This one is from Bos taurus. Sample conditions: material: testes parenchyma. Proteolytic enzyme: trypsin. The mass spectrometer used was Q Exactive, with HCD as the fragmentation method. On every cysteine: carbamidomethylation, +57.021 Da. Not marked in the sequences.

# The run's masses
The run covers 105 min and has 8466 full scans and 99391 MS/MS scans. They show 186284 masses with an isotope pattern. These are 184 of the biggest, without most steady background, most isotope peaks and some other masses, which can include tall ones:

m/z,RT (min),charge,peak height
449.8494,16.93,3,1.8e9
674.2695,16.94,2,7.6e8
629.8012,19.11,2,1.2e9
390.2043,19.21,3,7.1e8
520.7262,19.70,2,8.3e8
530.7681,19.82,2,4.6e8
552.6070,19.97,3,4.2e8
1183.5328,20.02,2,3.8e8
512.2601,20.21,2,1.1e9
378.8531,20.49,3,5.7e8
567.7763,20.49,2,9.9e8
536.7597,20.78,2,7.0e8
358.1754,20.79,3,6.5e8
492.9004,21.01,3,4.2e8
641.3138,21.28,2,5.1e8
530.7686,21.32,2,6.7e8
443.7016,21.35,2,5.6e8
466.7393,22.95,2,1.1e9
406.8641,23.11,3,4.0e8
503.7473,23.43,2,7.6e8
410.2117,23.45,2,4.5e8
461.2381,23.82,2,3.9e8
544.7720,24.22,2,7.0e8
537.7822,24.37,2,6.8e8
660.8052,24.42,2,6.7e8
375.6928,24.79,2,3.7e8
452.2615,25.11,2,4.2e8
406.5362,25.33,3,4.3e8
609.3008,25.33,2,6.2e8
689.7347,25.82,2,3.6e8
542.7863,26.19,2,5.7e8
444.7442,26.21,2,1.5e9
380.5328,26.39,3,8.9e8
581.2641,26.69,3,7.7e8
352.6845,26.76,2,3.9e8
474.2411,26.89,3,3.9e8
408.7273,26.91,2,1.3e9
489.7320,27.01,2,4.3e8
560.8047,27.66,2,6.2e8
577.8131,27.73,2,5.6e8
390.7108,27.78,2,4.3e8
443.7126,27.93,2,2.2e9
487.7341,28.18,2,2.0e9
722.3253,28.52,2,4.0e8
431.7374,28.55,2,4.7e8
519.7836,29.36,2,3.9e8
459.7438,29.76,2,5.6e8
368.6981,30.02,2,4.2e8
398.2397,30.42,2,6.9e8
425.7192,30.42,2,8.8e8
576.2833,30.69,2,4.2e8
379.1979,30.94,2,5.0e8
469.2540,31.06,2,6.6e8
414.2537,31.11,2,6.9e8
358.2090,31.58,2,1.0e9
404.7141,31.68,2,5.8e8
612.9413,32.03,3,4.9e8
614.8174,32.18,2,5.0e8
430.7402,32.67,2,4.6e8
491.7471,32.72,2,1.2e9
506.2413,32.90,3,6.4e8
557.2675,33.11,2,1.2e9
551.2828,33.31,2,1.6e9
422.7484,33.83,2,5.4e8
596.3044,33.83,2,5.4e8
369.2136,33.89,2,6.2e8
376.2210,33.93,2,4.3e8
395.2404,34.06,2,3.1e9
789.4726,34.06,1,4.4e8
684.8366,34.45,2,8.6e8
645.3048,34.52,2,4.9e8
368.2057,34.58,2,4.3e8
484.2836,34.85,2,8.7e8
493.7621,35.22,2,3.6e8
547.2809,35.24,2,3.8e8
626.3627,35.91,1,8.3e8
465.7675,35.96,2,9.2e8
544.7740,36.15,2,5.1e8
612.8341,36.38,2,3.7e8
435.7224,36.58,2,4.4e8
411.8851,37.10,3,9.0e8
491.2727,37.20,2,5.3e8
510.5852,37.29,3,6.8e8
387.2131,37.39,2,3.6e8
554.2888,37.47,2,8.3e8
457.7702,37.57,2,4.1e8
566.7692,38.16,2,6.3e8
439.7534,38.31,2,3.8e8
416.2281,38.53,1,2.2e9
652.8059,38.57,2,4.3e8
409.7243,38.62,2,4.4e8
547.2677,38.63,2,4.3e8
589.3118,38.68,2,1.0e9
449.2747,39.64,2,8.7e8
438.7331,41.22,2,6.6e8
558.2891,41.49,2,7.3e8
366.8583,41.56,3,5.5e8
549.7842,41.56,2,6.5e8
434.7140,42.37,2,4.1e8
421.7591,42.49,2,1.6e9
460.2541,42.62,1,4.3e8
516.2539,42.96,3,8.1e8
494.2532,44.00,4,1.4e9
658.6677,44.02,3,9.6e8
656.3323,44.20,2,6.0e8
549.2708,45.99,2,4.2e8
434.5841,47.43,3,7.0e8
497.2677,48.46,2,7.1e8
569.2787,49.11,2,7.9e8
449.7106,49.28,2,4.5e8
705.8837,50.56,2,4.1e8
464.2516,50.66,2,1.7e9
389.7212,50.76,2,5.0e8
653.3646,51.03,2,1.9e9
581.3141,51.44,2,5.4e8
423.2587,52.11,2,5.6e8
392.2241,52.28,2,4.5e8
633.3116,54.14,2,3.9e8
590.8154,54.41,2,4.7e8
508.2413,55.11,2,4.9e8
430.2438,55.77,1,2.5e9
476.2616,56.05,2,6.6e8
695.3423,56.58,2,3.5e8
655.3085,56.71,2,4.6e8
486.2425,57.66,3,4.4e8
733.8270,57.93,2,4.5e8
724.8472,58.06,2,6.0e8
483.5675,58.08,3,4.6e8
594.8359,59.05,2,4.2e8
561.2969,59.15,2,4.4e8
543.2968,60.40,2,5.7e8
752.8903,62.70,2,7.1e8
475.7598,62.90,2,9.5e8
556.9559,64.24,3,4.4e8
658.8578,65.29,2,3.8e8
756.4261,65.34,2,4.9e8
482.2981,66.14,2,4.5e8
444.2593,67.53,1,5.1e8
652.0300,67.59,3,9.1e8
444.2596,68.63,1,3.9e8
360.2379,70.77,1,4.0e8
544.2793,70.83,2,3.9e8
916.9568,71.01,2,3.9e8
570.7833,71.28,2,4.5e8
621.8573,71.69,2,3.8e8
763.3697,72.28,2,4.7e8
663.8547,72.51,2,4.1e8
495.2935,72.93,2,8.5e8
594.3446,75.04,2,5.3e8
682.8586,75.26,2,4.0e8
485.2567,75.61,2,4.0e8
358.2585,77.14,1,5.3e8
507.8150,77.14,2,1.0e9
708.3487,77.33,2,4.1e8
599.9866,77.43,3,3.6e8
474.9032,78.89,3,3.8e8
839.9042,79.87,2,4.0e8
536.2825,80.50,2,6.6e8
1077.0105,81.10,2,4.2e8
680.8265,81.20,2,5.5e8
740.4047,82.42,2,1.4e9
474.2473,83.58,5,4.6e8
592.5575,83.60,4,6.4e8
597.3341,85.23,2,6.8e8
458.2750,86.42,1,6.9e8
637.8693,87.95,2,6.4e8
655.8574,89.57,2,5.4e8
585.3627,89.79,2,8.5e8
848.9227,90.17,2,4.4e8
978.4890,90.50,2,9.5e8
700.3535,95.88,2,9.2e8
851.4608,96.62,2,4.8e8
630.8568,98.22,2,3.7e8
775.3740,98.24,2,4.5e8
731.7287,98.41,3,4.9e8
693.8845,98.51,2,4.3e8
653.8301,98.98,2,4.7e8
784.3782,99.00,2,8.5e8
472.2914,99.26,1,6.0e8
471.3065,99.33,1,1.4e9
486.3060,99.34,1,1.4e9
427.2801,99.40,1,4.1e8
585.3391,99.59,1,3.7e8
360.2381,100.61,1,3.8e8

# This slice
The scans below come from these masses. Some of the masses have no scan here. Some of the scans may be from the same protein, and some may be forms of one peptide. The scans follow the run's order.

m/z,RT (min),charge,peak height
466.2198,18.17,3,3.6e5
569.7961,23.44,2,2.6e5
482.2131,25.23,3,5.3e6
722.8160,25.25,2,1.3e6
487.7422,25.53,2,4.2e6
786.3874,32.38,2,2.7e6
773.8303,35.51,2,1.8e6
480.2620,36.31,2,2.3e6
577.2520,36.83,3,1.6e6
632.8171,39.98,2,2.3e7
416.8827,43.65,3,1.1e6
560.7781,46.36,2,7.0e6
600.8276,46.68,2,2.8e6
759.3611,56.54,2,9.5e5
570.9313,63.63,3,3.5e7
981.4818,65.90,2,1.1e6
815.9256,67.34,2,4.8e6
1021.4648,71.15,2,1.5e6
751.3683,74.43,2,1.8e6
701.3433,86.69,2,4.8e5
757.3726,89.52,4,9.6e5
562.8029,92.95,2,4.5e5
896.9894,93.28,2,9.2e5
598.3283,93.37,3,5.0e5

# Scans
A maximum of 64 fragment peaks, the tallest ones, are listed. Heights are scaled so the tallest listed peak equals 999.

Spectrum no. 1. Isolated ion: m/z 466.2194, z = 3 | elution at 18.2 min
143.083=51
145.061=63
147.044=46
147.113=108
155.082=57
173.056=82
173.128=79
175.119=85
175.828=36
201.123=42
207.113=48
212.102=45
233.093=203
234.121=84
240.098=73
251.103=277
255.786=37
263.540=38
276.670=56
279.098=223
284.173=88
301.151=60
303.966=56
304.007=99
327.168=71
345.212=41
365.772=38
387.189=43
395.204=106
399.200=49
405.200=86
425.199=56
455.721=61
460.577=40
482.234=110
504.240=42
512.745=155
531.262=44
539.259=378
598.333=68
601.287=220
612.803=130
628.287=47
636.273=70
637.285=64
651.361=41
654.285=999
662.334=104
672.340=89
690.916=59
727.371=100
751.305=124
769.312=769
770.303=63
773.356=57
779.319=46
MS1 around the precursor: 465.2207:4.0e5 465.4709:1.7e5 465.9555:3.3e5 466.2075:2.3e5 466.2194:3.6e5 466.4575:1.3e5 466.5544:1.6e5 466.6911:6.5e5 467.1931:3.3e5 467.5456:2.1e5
Call: GDSLNTHAPDNQK (0.99)
Protein: non-specific serine/threonine protein kinase (VRK2, F1N6T1)
Marked peaks: {"a2": 145.061, "y1": 147.113, "b2": 173.056, "y5^2": 301.151, "y7^2": 405.200, "y8^2": 455.721, "y4": 504.240, "y9^2": 512.745, "y5": 601.287, "y11^2": 612.803, "y6": 672.340}

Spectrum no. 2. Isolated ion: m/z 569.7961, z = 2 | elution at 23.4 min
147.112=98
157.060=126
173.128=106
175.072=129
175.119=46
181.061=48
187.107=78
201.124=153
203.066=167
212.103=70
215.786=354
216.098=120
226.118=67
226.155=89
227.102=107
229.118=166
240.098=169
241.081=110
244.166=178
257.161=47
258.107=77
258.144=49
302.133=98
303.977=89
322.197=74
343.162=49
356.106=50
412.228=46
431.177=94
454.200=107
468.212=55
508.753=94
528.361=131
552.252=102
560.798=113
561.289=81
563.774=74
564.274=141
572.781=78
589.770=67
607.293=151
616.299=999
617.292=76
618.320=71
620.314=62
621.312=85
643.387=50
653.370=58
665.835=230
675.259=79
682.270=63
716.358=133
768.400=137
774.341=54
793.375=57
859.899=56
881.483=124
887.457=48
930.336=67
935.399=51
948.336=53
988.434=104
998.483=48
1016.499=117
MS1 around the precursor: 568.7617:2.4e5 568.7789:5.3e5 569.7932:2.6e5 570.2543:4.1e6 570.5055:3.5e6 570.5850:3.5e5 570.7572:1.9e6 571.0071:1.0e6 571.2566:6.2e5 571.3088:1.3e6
Call: EQLDLQHQK (0.99)
Protein: Mitotic spindle assembly checkpoint protein MAD1 (MAD1L1, A0A3Q1MWV1)
Marked peaks: {"y1": 147.112, "b2-18": 240.098, "b2-17": 241.081, "y2-18": 257.161, "b2": 258.107, "y2-17": 258.144, "y3": 412.228, "b4-18": 468.212, "y5": 653.370, "y6": 768.400, "y7": 881.483}

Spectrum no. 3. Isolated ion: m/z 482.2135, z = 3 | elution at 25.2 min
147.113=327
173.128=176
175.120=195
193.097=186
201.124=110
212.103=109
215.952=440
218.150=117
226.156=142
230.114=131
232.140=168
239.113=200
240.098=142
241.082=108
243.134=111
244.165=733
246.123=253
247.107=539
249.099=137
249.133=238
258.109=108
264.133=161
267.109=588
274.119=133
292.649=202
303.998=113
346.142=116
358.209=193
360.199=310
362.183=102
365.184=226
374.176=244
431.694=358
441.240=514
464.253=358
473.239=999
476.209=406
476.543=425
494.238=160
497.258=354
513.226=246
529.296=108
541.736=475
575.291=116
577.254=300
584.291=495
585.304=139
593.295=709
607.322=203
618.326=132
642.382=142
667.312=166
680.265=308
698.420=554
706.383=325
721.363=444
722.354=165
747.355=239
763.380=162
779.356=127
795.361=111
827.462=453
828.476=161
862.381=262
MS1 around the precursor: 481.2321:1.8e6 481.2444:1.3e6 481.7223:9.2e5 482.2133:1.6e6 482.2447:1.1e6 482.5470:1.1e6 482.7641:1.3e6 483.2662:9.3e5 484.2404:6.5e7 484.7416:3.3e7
Call: QYAGYDYSHQGR (0.99)
Protein: Protein YIPF5 (YIPF5, Q5E9E8)
Marked peaks: {"y1": 175.120, "y2": 232.140, "y4^2": 249.133, "a2": 264.133, "b2-18": 274.119, "y5^2": 292.649, "b3-17": 346.142, "y3": 360.199, "y6^2": 374.176, "y7^2": 431.694, "precursor-18^3": 476.209, "precursor-18^3 M+1": 476.543, "y4": 497.258, "y8^2": 513.226, "y9^2": 541.736, "y10^2": 577.254, "y5": 584.291, "b6-18": 680.265, "y6": 747.355, "y7": 862.381}
Probably mixed in: HELNINPK (2+), giving y1 147.113, y2 244.165, b2 267.109, y3 358.209, b4 494.238, b5 607.322, y6 698.420, b6 721.363, y7 827.462

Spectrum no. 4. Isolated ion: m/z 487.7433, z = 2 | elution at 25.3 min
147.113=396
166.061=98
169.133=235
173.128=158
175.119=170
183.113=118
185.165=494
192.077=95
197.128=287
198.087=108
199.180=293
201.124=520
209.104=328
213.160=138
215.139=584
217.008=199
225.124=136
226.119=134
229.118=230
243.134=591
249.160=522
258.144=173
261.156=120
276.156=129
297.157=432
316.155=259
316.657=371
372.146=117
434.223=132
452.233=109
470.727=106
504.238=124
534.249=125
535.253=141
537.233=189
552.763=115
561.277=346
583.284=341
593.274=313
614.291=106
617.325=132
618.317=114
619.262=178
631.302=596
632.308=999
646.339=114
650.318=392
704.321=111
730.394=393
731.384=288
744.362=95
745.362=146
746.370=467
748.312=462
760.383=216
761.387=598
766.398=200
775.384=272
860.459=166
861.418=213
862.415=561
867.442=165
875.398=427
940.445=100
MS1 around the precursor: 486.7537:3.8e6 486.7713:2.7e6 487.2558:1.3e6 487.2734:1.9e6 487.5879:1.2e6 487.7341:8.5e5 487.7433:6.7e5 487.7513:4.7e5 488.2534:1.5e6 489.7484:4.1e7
Call: VEELEAER (0.90)
Protein: Mitotic spindle assembly checkpoint protein MAD1 (MAD1L1, A0A3Q1MWV1)
Marked peaks: {"y1": 175.119, "a2": 201.124, "b2": 229.118, "y4": 504.238, "y5": 617.325, "y6": 746.370, "y7": 875.398}

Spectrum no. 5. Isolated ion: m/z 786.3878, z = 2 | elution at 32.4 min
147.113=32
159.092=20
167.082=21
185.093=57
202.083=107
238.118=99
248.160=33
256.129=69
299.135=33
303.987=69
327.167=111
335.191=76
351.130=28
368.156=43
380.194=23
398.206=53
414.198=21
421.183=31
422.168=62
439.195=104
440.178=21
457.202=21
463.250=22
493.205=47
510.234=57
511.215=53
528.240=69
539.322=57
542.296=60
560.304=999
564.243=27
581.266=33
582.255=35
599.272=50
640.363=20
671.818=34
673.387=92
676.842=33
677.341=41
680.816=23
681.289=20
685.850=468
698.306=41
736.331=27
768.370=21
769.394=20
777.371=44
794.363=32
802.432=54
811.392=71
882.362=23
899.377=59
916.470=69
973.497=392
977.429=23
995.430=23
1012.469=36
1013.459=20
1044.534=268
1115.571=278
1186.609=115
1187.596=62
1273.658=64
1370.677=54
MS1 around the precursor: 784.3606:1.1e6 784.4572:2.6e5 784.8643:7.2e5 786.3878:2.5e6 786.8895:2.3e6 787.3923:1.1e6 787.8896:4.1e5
Call: SNPSAAAGNEIPGASTK (0.99)
Protein: Tight junction protein 2 (TJP2, A0A3Q1NJS7)
Marked peaks: {"y1": 147.113, "int(PS-18)": 167.082, "int(PS)": 185.093, "b2": 202.083, "int(PSA-18)": 238.118, "y2": 248.160, "int(PSA)": 256.129, "b3": 299.135, "int(PSAA)": 327.167, "y3": 335.191, "b4-18": 368.156, "int(PSAAA)": 398.206, "int(GNEI)": 414.198, "b5-18": 439.195, "b5-17": 440.178, "b5": 457.202, "y5": 463.250, "b6-18": 510.234, "b6-17": 511.215, "b6": 528.240, "y6-18": 542.296, "y6": 560.304, "b7-18": 581.266, "b7-17": 582.255, "b7": 599.272, "y7": 673.387, "y15-18^2": 676.842, "y15-17^2": 677.341, "y15^2": 685.850, "precursor-18^2": 777.371, "y8": 802.432, "b10-17": 882.362, "b10": 899.377, "y9": 916.470, "y10": 973.497, "b11-17": 995.430, "b11": 1012.469, "y11": 1044.534, "y12": 1115.571, "y13": 1186.609, "y15": 1370.677}

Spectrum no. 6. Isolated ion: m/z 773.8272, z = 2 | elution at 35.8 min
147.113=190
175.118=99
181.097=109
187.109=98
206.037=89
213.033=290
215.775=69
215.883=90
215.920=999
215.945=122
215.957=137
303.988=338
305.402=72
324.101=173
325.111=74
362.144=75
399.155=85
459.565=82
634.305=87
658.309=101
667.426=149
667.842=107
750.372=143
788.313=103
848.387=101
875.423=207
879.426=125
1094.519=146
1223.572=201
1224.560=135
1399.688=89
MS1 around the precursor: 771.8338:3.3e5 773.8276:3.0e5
Call: YCESQEFQNDVK (0.90)
Protein: non-specific serine/threonine protein kinase (VRK2, F1N6T1)
Marked peaks: {"y1": 147.113, "b2": 324.101, "y6": 750.372, "y7": 879.426, "y9": 1094.519, "y10": 1223.572}

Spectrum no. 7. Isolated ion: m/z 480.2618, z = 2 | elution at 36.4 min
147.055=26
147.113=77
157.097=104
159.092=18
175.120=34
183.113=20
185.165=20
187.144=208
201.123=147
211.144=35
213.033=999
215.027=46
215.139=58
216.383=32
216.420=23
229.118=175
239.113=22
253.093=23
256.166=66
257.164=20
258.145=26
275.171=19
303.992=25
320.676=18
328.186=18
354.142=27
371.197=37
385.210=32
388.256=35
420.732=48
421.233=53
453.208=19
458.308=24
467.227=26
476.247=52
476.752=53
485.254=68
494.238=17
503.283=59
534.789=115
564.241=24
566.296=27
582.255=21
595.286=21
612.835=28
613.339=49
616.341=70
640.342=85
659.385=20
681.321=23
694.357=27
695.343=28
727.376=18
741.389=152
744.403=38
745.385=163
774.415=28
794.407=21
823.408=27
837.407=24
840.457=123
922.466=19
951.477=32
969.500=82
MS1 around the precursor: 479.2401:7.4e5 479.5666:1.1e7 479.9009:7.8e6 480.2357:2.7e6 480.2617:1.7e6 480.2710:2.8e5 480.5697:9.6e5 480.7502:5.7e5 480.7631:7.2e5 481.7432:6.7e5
Call: TLEAQLER (0.90)
Protein: Mitotic spindle assembly checkpoint protein MAD1 (MAD1L1, A0A3Q1MWV1)
Marked peaks: {"y1": 175.120, "a2": 187.144, "b2": 215.139, "y7-18^2": 420.732, "y5": 616.341, "y6-18": 727.376, "y6": 745.385, "y7-18": 840.457}

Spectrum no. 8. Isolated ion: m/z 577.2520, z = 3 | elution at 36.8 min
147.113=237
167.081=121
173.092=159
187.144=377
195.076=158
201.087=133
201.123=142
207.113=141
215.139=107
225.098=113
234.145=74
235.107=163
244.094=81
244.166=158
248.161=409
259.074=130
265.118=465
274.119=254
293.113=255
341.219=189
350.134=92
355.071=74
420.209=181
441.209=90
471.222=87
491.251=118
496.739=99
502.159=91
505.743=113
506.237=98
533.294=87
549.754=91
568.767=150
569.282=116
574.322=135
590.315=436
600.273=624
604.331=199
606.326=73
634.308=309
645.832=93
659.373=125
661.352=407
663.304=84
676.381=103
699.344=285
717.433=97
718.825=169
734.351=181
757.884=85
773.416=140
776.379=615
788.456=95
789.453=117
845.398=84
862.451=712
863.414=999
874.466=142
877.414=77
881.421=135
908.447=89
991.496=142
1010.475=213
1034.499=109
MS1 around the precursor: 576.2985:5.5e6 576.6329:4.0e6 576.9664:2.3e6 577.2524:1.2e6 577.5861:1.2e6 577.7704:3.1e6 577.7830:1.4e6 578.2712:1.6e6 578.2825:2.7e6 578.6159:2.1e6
Call: EM[Oxidation]QDLSEFCSDKPK (0.99)
Protein: PAT complex subunit CCDC47 (CCDC47, Q3ZC50)
Marked peaks: {"y1": 147.113, "y2": 244.166, "b2-18": 259.074, "y7^2": 441.209, "b4-18": 502.159, "y8^2": 505.743, "y5": 574.322, "y11^2": 663.304, "y12-17^2": 718.825, "y6": 734.351, "y7-18": 863.414, "y7": 881.421, "y8": 1010.475}

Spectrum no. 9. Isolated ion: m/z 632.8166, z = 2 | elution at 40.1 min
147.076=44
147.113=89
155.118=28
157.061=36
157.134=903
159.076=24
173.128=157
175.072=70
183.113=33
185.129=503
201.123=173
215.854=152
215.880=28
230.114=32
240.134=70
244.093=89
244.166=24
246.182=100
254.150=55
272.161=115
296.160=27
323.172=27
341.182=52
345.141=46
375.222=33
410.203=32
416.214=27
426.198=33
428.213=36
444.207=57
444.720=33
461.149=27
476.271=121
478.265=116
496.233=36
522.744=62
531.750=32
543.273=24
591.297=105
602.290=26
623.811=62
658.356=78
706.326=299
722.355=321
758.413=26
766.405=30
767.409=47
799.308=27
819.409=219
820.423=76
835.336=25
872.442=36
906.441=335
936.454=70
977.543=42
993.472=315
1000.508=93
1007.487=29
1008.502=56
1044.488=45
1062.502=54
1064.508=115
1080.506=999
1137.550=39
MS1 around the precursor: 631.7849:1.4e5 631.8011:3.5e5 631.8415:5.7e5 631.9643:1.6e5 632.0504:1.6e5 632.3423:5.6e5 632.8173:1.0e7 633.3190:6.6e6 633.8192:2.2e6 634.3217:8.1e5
Call: VTGADVPM[Oxidation]PYAK (0.60) or VTGADVP[Oxidation]MPYAK (0.15) or another sequence or form (0.25)
Protein: Pyruvate dehydrogenase E1 component subunit beta, mitochondrial (PDHB, P11966), if the peptide is right
Marked peaks for the leading candidate: {"y1": 147.113, "a2": 173.128, "b2-18": 183.113, "b2": 201.123, "b3-18": 240.134, "a5": 416.214, "b5-18": 426.198, "b5": 444.207, "y4": 478.265, "b6": 543.273, "precursor-18^2": 623.811, "y6-64": 658.356, "y6": 722.355, "b9-64": 820.423, "y8": 936.454, "y10-64": 1000.508, "y9": 1007.487, "y10": 1064.508}

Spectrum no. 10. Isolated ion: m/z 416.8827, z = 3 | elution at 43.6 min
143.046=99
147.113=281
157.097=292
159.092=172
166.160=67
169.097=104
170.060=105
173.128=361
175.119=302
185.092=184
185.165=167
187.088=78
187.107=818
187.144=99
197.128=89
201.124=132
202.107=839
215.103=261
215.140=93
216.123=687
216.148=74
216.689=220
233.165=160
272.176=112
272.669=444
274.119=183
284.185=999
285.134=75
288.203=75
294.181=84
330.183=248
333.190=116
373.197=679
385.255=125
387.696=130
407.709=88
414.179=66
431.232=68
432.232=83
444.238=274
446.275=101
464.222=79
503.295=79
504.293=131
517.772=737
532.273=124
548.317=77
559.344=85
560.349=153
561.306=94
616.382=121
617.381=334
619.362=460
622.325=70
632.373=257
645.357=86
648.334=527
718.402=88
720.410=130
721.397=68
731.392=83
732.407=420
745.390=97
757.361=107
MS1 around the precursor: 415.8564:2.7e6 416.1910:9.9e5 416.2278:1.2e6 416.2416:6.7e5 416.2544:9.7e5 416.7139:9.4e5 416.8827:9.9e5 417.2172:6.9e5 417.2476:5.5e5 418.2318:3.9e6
Call: DVFIDDGGVRR (0.99)
Protein: Queuosine 5'-phosphate N-glycosylase/hydrolase (QNG1, Q1JP73)
Marked peaks: {"y1": 175.119, "a2": 187.107, "b2": 215.103, "y5^2": 272.669, "y6^2": 330.183, "y7^2": 387.696, "y8^2": 444.238, "y9^2": 517.772, "y7-17": 757.361}

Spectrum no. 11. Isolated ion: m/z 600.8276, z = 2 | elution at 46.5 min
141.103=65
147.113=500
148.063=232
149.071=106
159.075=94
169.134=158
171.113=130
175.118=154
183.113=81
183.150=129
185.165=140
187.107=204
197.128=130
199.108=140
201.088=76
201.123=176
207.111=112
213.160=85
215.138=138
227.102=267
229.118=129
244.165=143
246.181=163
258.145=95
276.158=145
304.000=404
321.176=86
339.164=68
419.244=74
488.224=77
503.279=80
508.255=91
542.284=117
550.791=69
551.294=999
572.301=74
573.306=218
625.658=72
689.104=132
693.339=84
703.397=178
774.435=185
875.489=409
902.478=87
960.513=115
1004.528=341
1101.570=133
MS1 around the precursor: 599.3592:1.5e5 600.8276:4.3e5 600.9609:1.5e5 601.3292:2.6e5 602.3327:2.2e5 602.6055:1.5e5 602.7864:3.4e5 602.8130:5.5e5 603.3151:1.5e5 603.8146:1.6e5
Call: VPETASLNLEK (0.99)
Protein: Thioredoxin reductase 2, mitochondrial (TXNRD2, Q9N2I8)
Marked peaks: {"y1": 147.113, "int(AS)": 159.075, "a2": 169.134, "int(SL-18)": 183.113, "b2": 197.128, "int(PE-28)": 199.108, "int(SL)": 201.123, "int(PE)": 227.102, "y2-18": 258.145, "y2": 276.158, "y4": 503.279, "y10-18^2": 542.284, "y10^2": 551.294, "y6": 703.397, "y7": 774.435, "y8": 875.489, "y9": 1004.528, "y10": 1101.570}

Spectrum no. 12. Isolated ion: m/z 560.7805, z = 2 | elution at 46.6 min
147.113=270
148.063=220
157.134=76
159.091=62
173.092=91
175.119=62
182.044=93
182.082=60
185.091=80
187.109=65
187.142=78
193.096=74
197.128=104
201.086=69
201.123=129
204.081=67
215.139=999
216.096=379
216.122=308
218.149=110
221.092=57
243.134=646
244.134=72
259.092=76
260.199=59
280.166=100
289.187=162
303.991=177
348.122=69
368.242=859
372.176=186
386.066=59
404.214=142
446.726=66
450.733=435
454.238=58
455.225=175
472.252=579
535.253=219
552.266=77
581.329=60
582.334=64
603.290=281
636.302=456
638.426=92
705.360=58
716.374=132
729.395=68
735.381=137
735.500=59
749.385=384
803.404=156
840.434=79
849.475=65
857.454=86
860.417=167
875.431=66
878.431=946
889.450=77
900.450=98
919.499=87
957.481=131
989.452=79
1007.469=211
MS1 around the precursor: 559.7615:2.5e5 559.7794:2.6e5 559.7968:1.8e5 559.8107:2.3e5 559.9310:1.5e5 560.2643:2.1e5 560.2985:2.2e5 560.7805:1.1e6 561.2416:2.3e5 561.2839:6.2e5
Call: LEELTMDAAK (0.99)
Protein: Nucleolar protein 56 (NOP56, Q3SZ63)
Marked peaks: {"y1": 147.113, "y2-17": 201.123, "a2": 215.139, "y2": 218.149, "b2": 243.134, "int(EE)": 259.092, "y3": 289.187, "int(TMD)": 348.122, "b3": 372.176, "y4": 404.214, "y5": 535.253, "precursor-17^2": 552.266, "y6": 636.302, "y7": 749.385, "y8-18": 860.417, "y8": 878.431, "y9-18": 989.452, "y9": 1007.469}
Probably mixed in: YGPSLMPGGNK (2+), giving b2 221.092, y5 472.252, y6 603.290, y7 716.374, y8 803.404, y10 957.481

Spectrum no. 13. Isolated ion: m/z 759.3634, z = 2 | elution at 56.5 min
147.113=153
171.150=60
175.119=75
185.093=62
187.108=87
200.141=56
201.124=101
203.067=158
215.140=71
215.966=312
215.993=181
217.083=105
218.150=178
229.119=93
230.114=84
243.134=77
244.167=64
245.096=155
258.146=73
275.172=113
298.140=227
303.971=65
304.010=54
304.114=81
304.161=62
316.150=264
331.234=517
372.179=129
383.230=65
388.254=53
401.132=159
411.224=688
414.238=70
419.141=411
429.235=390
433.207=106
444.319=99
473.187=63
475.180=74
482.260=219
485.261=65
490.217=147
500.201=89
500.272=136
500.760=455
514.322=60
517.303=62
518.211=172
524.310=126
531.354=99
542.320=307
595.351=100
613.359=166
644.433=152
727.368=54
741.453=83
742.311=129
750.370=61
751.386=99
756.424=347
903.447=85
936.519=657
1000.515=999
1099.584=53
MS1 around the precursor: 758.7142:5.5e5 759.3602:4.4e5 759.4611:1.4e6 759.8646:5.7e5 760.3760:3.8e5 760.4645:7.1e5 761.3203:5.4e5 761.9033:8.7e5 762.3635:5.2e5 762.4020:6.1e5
Call: SDTDVPM[Oxidation]PLIEER (0.99)
Protein: Queuosine 5'-phosphate N-glycosylase/hydrolase (QNG1, Q1JP73)
Marked peaks: {"y1": 175.119, "b2": 203.067, "int(TDV-18)": 298.140, "b3": 304.114, "y2": 304.161, "int(TDV)": 316.150, "int(IEE)": 372.179, "b4-18": 401.132, "b4": 419.141, "y3": 433.207, "int(LIEE)": 485.261, "a5": 490.217, "b5-18": 500.201, "y8^2": 500.760, "b5": 518.211, "precursor-64^2": 727.368, "y6": 756.424, "y8-64": 936.519, "y8": 1000.515, "y9": 1099.584}

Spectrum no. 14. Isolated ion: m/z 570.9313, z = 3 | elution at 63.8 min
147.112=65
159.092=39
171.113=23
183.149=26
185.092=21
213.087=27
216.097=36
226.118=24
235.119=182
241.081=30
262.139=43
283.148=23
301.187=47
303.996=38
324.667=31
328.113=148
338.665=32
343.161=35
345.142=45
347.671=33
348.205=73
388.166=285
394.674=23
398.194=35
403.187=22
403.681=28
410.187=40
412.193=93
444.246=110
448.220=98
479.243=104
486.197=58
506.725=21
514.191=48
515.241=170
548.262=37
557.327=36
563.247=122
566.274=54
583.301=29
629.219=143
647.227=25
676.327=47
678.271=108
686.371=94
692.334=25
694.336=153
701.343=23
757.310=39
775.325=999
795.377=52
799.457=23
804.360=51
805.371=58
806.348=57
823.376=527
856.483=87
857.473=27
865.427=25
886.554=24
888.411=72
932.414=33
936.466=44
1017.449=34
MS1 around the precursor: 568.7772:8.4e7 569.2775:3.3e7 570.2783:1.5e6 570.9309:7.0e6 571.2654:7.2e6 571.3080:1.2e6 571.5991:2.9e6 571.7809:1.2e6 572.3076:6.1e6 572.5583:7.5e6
Call: PHLMSQELPDDWDK (0.90)
Protein: Protein disulfide-isomerase (P4HB, P05307)
Marked peaks: {"y1": 147.112, "immonium W": 159.092, "int(PD-28)": 185.092, "int(PD)": 213.087, "y3-17^2": 216.097, "b2": 235.119, "y2": 262.139, "int(PDD)": 328.113, "b6-18^2": 338.665, "int(SQE)": 345.142, "b6^2": 347.671, "b3": 348.205, "y6^2": 388.166, "b7-18^2": 403.187, "b7-17^2": 403.681, "b7^2": 412.193, "y3": 448.220, "b4": 479.243, "int(PDDW)": 514.191, "b5-18": 548.262, "y4": 563.247, "b5": 566.274, "int(PDDWD)": 629.219, "b6-18": 676.327, "y5": 678.271, "b6": 694.336, "y6-18": 757.310, "y6": 775.325, "a7": 795.377, "b7-18": 805.371, "b7-17": 806.348, "b7": 823.376, "y7": 888.411, "b8": 936.466, "y8": 1017.449}

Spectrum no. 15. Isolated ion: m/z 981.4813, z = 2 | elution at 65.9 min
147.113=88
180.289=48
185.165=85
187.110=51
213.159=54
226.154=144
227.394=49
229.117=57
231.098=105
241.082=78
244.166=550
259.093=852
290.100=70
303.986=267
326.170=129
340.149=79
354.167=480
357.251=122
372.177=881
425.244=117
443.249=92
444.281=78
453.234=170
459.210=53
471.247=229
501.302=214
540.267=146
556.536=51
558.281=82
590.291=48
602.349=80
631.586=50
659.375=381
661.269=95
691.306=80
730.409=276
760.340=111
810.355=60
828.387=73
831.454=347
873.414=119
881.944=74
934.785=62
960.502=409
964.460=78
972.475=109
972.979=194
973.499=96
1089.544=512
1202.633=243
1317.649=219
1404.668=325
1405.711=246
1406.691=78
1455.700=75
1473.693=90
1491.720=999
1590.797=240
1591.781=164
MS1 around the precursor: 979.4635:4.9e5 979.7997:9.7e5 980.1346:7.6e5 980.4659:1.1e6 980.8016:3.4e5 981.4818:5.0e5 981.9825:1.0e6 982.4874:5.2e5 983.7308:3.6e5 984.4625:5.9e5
Call: EELVSSDLEETAGTGSLPK (0.99)
Protein: Nucleolar protein 56 (NOP56, Q3SZ63)
Marked peaks: {"y1": 147.113, "int(LV-28)": 185.165, "int(VS)": 187.110, "int(LV)": 213.159, "y2-18": 226.154, "int(DL)": 229.117, "a2": 231.098, "b2-18": 241.082, "y2": 244.166, "b2": 259.093, "int(SSD)": 290.100, "b3-18": 354.167, "y3": 357.251, "b3": 372.177, "a4": 443.249, "y4": 444.281, "b4-18": 453.234, "b4": 471.247, "y5": 501.302, "b5-18": 540.267, "b5": 558.281, "y6": 602.349, "y7": 659.375, "y8": 730.409, "b7": 760.340, "y9": 831.454, "b8": 873.414, "y10": 960.502, "precursor-18^2": 972.475, "precursor-17^2": 972.979, "y11": 1089.544, "y12": 1202.633, "y13": 1317.649, "y14": 1404.668, "y15-18": 1473.693, "y15": 1491.720, "y16": 1590.797}

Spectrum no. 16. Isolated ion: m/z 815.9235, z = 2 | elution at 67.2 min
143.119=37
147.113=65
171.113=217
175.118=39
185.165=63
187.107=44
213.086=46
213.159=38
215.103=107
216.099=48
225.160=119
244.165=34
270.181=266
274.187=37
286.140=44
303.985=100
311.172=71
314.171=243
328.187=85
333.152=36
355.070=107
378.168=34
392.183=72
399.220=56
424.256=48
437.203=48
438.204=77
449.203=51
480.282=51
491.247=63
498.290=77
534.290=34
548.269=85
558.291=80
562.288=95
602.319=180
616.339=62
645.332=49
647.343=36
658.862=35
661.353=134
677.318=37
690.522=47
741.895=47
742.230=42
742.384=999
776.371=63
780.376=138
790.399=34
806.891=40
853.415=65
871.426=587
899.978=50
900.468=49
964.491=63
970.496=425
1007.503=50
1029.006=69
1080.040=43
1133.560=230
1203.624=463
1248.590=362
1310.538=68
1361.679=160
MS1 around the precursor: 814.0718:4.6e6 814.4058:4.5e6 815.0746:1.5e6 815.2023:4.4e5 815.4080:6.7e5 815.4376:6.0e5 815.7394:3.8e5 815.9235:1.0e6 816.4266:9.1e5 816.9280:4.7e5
Call: VAVLDYVEPSPQGTR (0.99)
Protein: Thioredoxin reductase 2, mitochondrial (TXNRD2, Q9N2I8)
Marked peaks: {"a2": 143.119, "b2": 171.113, "y1": 175.118, "int(VL-28)": 185.165, "int(VL)": 213.159, "b3": 270.181, "int(VLD)": 328.187, "int(DYV)": 378.168, "int(LDY)": 392.183, "b5-18": 480.282, "int(VLDY)": 491.247, "b5": 498.290, "y6": 645.332, "b6": 661.353, "y7": 742.384, "y8-18": 853.415, "y8": 871.426, "y9": 970.496, "y10": 1133.560, "y11": 1248.590, "y12": 1361.679}

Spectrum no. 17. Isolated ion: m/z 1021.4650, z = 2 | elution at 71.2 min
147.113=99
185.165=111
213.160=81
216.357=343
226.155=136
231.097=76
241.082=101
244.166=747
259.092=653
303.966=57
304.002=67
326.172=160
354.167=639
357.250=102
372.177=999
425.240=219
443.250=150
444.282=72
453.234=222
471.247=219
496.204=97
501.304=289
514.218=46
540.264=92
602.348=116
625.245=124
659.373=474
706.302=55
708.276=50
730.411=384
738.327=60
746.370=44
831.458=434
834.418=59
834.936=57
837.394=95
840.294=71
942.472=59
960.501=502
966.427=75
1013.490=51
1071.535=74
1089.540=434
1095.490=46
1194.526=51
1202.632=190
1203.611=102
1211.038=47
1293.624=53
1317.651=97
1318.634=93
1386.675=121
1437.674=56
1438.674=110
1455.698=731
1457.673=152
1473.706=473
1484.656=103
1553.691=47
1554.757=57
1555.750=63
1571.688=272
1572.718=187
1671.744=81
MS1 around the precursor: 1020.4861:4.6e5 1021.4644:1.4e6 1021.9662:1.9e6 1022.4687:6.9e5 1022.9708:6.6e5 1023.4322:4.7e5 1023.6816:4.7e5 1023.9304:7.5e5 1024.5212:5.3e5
Compared with scan 15, this peptide measures about 79.97 Da heavier. The peaks in common include scan 15's y6, y7, y8, y9, y10, y11, y12 and y13. Shifted by that mass: scan 15's y14 to 1484.656, y15 to 1571.688.
Call: EELVSS[Phospho]DLEETAGTGSLPK (0.95)
Protein: Nucleolar protein 56 (NOP56, Q3SZ63)
Marked peaks: {"y1": 147.113, "int(LV-28)": 185.165, "int(LV)": 213.160, "y2-18": 226.155, "a2": 231.097, "b2-18": 241.082, "y2": 244.166, "b2": 259.092, "b3-18": 354.167, "y3": 357.250, "b3": 372.177, "a4": 443.250, "y4": 444.282, "b4-18": 453.234, "b4": 471.247, "y5": 501.304, "b5-18": 540.264, "y6": 602.348, "y7": 659.373, "y8": 730.411, "y9": 831.458, "y10": 960.501, "y11-18": 1071.535, "y11": 1089.540, "y12": 1202.632, "y13": 1317.651, "y14-98": 1386.675, "y15-98": 1473.706, "y14": 1484.656, "y15": 1571.688}

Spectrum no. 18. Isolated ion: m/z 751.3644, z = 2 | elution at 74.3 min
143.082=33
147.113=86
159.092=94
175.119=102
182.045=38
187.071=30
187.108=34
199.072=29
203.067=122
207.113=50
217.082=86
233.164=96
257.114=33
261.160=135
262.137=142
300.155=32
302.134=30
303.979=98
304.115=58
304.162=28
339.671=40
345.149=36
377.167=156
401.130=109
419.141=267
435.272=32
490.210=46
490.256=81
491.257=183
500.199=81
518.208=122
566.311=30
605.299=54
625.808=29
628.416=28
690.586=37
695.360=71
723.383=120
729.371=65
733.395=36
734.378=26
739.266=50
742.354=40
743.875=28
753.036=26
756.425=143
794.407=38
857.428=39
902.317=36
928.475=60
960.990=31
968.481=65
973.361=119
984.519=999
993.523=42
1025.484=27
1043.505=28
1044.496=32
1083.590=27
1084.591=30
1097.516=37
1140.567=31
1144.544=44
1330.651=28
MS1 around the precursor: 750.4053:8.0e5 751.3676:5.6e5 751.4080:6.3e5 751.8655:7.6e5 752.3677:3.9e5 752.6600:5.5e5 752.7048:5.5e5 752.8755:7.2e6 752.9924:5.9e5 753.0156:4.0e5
Relative to scan 13, the neutral mass is about 16.00 Da lighter. Shared peaks include that scan's b2, b3, b4, b5, y1, y2 and y6. Shifted by that mass: scan 13's y8 to 984.519, y9 to 1083.590.
Call: SDTDVPMPLIEER (0.99)
Protein: Queuosine 5'-phosphate N-glycosylase/hydrolase (QNG1, Q1JP73)
Marked peaks: {"y1": 175.119, "int(DT-18)": 199.072, "b2": 203.067, "int(DT)": 217.082, "b3": 304.115, "y2": 304.162, "b4-18": 401.130, "b4": 419.141, "b5-18": 500.199, "b5": 518.208, "precursor-18^2": 742.354, "y6": 756.425, "y8": 984.519, "y9": 1083.590, "y9 M+1": 1084.591}

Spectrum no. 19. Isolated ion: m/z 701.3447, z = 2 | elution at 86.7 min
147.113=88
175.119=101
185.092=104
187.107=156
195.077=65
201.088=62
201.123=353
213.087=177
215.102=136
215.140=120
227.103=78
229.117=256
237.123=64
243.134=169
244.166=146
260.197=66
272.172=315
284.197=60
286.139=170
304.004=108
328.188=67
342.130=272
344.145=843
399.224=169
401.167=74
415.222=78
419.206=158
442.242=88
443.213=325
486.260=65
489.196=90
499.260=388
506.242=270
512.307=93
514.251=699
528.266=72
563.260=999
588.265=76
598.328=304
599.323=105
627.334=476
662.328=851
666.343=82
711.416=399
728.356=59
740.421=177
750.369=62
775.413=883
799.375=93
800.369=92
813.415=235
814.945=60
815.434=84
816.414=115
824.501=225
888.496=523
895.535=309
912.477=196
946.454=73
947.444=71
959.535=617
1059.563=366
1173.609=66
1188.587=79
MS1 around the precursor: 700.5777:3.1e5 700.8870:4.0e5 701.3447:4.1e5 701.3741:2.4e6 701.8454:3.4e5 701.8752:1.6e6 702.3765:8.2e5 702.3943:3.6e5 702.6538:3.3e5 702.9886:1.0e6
Call: unassigned

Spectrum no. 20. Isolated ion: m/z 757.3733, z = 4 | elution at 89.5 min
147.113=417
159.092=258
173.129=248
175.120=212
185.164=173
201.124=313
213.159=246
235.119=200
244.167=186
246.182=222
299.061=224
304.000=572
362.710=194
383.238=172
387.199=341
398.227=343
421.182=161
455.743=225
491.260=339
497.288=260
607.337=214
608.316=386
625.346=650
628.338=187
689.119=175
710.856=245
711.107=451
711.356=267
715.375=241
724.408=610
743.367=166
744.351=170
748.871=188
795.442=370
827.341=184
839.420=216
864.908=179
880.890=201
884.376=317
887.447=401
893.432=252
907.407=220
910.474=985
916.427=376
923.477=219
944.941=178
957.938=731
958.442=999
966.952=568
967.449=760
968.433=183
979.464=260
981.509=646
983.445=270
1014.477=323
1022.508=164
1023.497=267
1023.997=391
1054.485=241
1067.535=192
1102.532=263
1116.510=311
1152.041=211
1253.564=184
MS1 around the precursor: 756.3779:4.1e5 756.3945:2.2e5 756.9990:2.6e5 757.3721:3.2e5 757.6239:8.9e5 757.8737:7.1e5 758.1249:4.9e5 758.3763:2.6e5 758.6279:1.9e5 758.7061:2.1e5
Call: DAPHYGWGVAQAPHSWATLADAVQNHVK (0.99)
Protein: Thioredoxin reductase 2, mitochondrial (TXNRD2, Q9N2I8)
Marked peaks: {"y1": 147.113, "immonium W": 159.092, "int(PH)": 235.119, "y2": 246.182, "y6^2": 362.710, "y3": 383.238, "y7^2": 398.227, "b4": 421.182, "y8^2": 455.743, "y9^2": 491.260, "y4": 497.288, "y5-17": 608.316, "y5": 625.346, "y26^4": 710.856, "y26^4 M+1": 711.107, "y26^4 M+2": 711.356, "y6": 724.408, "b14^2": 744.351, "y7": 795.442, "b7": 827.341, "b16^2": 880.890, "b8": 884.376, "y16^2": 887.447, "y8-17": 893.432, "b17-18^2": 907.407, "y8": 910.474, "b17^2": 916.427, "b18-18^2": 957.938, "b18-17^2": 958.442, "b18^2": 966.952, "b18^2 M+1": 967.449, "y9": 981.509, "b9": 983.445, "b19-18^2": 1014.477, "y19^2": 1022.508, "b19^2": 1023.497, "b19^2 M+1": 1023.997, "b10": 1054.485, "b21^2": 1116.510, "b22^2": 1152.041, "b12": 1253.564}

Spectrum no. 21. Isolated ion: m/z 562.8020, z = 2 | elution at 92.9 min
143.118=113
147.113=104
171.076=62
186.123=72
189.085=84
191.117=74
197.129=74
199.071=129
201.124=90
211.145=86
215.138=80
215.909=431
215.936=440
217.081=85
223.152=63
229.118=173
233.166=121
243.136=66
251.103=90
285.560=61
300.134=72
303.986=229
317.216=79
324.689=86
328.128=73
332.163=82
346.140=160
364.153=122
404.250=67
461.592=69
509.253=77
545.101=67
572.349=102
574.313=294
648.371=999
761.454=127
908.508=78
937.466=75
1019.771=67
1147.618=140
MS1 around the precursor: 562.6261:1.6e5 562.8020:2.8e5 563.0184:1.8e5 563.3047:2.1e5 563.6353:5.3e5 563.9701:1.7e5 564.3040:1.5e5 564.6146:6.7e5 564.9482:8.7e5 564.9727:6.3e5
Call: ESFLPFSIGK (0.99)
Protein: Cytochrome P450 family 2 subfamily J member 30 (CYP2J30, A0A3Q1LZ28)
Marked peaks: {"y1": 147.113, "y2-18": 186.123, "a2": 189.085, "b2-18": 199.071, "b2": 217.081, "y3": 317.216, "y6^2": 324.689, "b3-18": 346.140, "b3": 364.153, "y4": 404.250, "y6": 648.371, "y7": 761.454}

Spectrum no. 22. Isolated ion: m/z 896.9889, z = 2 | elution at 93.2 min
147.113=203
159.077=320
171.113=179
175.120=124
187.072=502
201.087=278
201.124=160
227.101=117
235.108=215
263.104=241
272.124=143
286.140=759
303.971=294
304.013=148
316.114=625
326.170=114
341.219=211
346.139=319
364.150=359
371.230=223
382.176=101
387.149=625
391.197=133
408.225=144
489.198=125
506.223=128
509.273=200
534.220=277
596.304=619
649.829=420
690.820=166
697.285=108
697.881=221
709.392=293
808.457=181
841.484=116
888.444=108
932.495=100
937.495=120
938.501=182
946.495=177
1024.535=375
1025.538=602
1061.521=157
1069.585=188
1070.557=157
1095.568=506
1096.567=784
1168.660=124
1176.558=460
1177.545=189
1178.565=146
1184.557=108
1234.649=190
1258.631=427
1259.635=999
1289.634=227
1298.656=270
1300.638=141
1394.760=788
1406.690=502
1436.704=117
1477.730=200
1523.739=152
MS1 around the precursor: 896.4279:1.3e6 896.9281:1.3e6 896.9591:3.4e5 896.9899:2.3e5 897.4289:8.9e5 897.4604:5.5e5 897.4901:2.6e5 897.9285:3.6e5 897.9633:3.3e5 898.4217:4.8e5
Call: GLDIPEVDLVVQSSPPK (0.99)
Protein: Nucleolar RNA helicase 2 (DDX21, A4FV23)
Marked peaks: {"y1": 147.113, "b2": 171.113, "b3": 286.140, "y3": 341.219, "y13^2": 697.881, "y8": 841.484, "y10": 1069.585, "y11": 1168.660, "y13": 1394.760}
Probably mixed in: DAEAFYASEVLSTNFK (2+), giving b2 187.072, b3 316.114, b4 387.149, y3 408.225, y4 509.273, b5 534.220, y5 596.304, b6 697.285, y6 709.392, y7 808.457, y8 937.495, y9 1024.535, y10 1095.568, y11 1258.631

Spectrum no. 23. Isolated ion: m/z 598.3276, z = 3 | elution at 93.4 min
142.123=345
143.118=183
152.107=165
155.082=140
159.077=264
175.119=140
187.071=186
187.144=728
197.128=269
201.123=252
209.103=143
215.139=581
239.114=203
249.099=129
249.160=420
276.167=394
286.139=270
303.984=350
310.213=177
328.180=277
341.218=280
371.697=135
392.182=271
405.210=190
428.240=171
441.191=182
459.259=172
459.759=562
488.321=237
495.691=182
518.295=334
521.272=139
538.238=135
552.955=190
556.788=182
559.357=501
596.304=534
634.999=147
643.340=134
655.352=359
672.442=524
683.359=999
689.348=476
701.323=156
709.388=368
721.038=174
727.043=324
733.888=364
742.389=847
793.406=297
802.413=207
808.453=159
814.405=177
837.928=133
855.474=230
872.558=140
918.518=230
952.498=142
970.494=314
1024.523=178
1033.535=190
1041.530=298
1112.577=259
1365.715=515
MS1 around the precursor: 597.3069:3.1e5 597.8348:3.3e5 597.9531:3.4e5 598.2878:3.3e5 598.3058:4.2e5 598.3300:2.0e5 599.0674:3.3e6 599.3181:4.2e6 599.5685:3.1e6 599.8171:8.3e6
Call: GLDIPEVDLVVQSSPPK (0.90)
Protein: Nucleolar RNA helicase 2 (DDX21, A4FV23)
Marked peaks: {"a2": 143.118, "b3": 286.139, "y3": 341.218, "y6": 643.340, "b9": 952.498, "b13": 1365.715}
Probably mixed in: LTLYDIAHTPGVAADLSHIETR (4+), giving y1 175.119, b2 215.139, y2 276.167, y3 405.210, y4 518.295, y5 655.352, y8 970.494, y9 1041.530

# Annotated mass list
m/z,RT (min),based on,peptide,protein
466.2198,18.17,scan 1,GDSLNTHAPDNQK,VRK2
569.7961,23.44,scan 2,EQLDLQHQK,MAD1L1
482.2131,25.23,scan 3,QYAGYDYSHQGR,YIPF5
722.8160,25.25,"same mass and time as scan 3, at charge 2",QYAGYDYSHQGR,YIPF5
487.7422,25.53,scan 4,VEELEAER,MAD1L1
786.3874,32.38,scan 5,SNPSAAAGNEIPGASTK,TJP2
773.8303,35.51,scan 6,YCESQEFQNDVK,VRK2
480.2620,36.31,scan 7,TLEAQLER,MAD1L1
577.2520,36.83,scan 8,EM[Oxidation]QDLSEFCSDKPK,CCDC47
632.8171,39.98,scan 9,VTGADVPM[Oxidation]PYAK (uncertain),"PDHB, if the peptide is right"
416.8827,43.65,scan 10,DVFIDDGGVRR,QNG1
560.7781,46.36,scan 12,LEELTMDAAK,NOP56
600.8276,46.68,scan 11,VPETASLNLEK,TXNRD2
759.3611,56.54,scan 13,SDTDVPM[Oxidation]PLIEER,QNG1
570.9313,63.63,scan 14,PHLMSQELPDDWDK,P4HB
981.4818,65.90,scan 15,EELVSSDLEETAGTGSLPK,NOP56
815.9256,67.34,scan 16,VAVLDYVEPSPQGTR,TXNRD2
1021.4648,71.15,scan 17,EELVSS[Phospho]DLEETAGTGSLPK,NOP56
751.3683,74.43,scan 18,SDTDVPMPLIEER,QNG1
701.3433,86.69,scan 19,unknown,-
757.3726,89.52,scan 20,DAPHYGWGVAQAPHSWATLADAVQNHVK,TXNRD2
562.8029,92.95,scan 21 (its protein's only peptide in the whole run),ESFLPFSIGK,CYP2J30 (rests on one peptide)
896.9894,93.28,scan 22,GLDIPEVDLVVQSSPPK,DDX21
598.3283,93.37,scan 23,GLDIPEVDLVVQSSPPK,DDX21

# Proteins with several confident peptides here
- Scans 1 and 6: 2 peptides of non-specific serine/threonine protein kinase (VRK2, F1N6T1). These scans cover residues 329-341 and 437-448 of its 542 residues.
- Scans 2, 4 and 7: 3 peptides of Mitotic spindle assembly checkpoint protein MAD1 (MAD1L1, A0A3Q1MWV1). These scans cover residues 254-262, 567-574 and 583-590 of its 779 residues.
- Scans 10, 13 and 18: 2 peptides of Queuosine 5'-phosphate N-glycosylase/hydrolase (QNG1, Q1JP73). These scans cover residues 20-30 and 136-148 of its 341 residues.
- Scans 11, 16 and 20: 3 peptides of Thioredoxin reductase 2, mitochondrial (TXNRD2, Q9N2I8). These scans cover residues 53-67, 97-124 and 306-316 of its 511 residues.
- Scans 12, 15 and 17: 2 peptides of Nucleolar protein 56 (NOP56, Q3SZ63). These scans cover residues 231-240 and 514-532 of its 596 residues.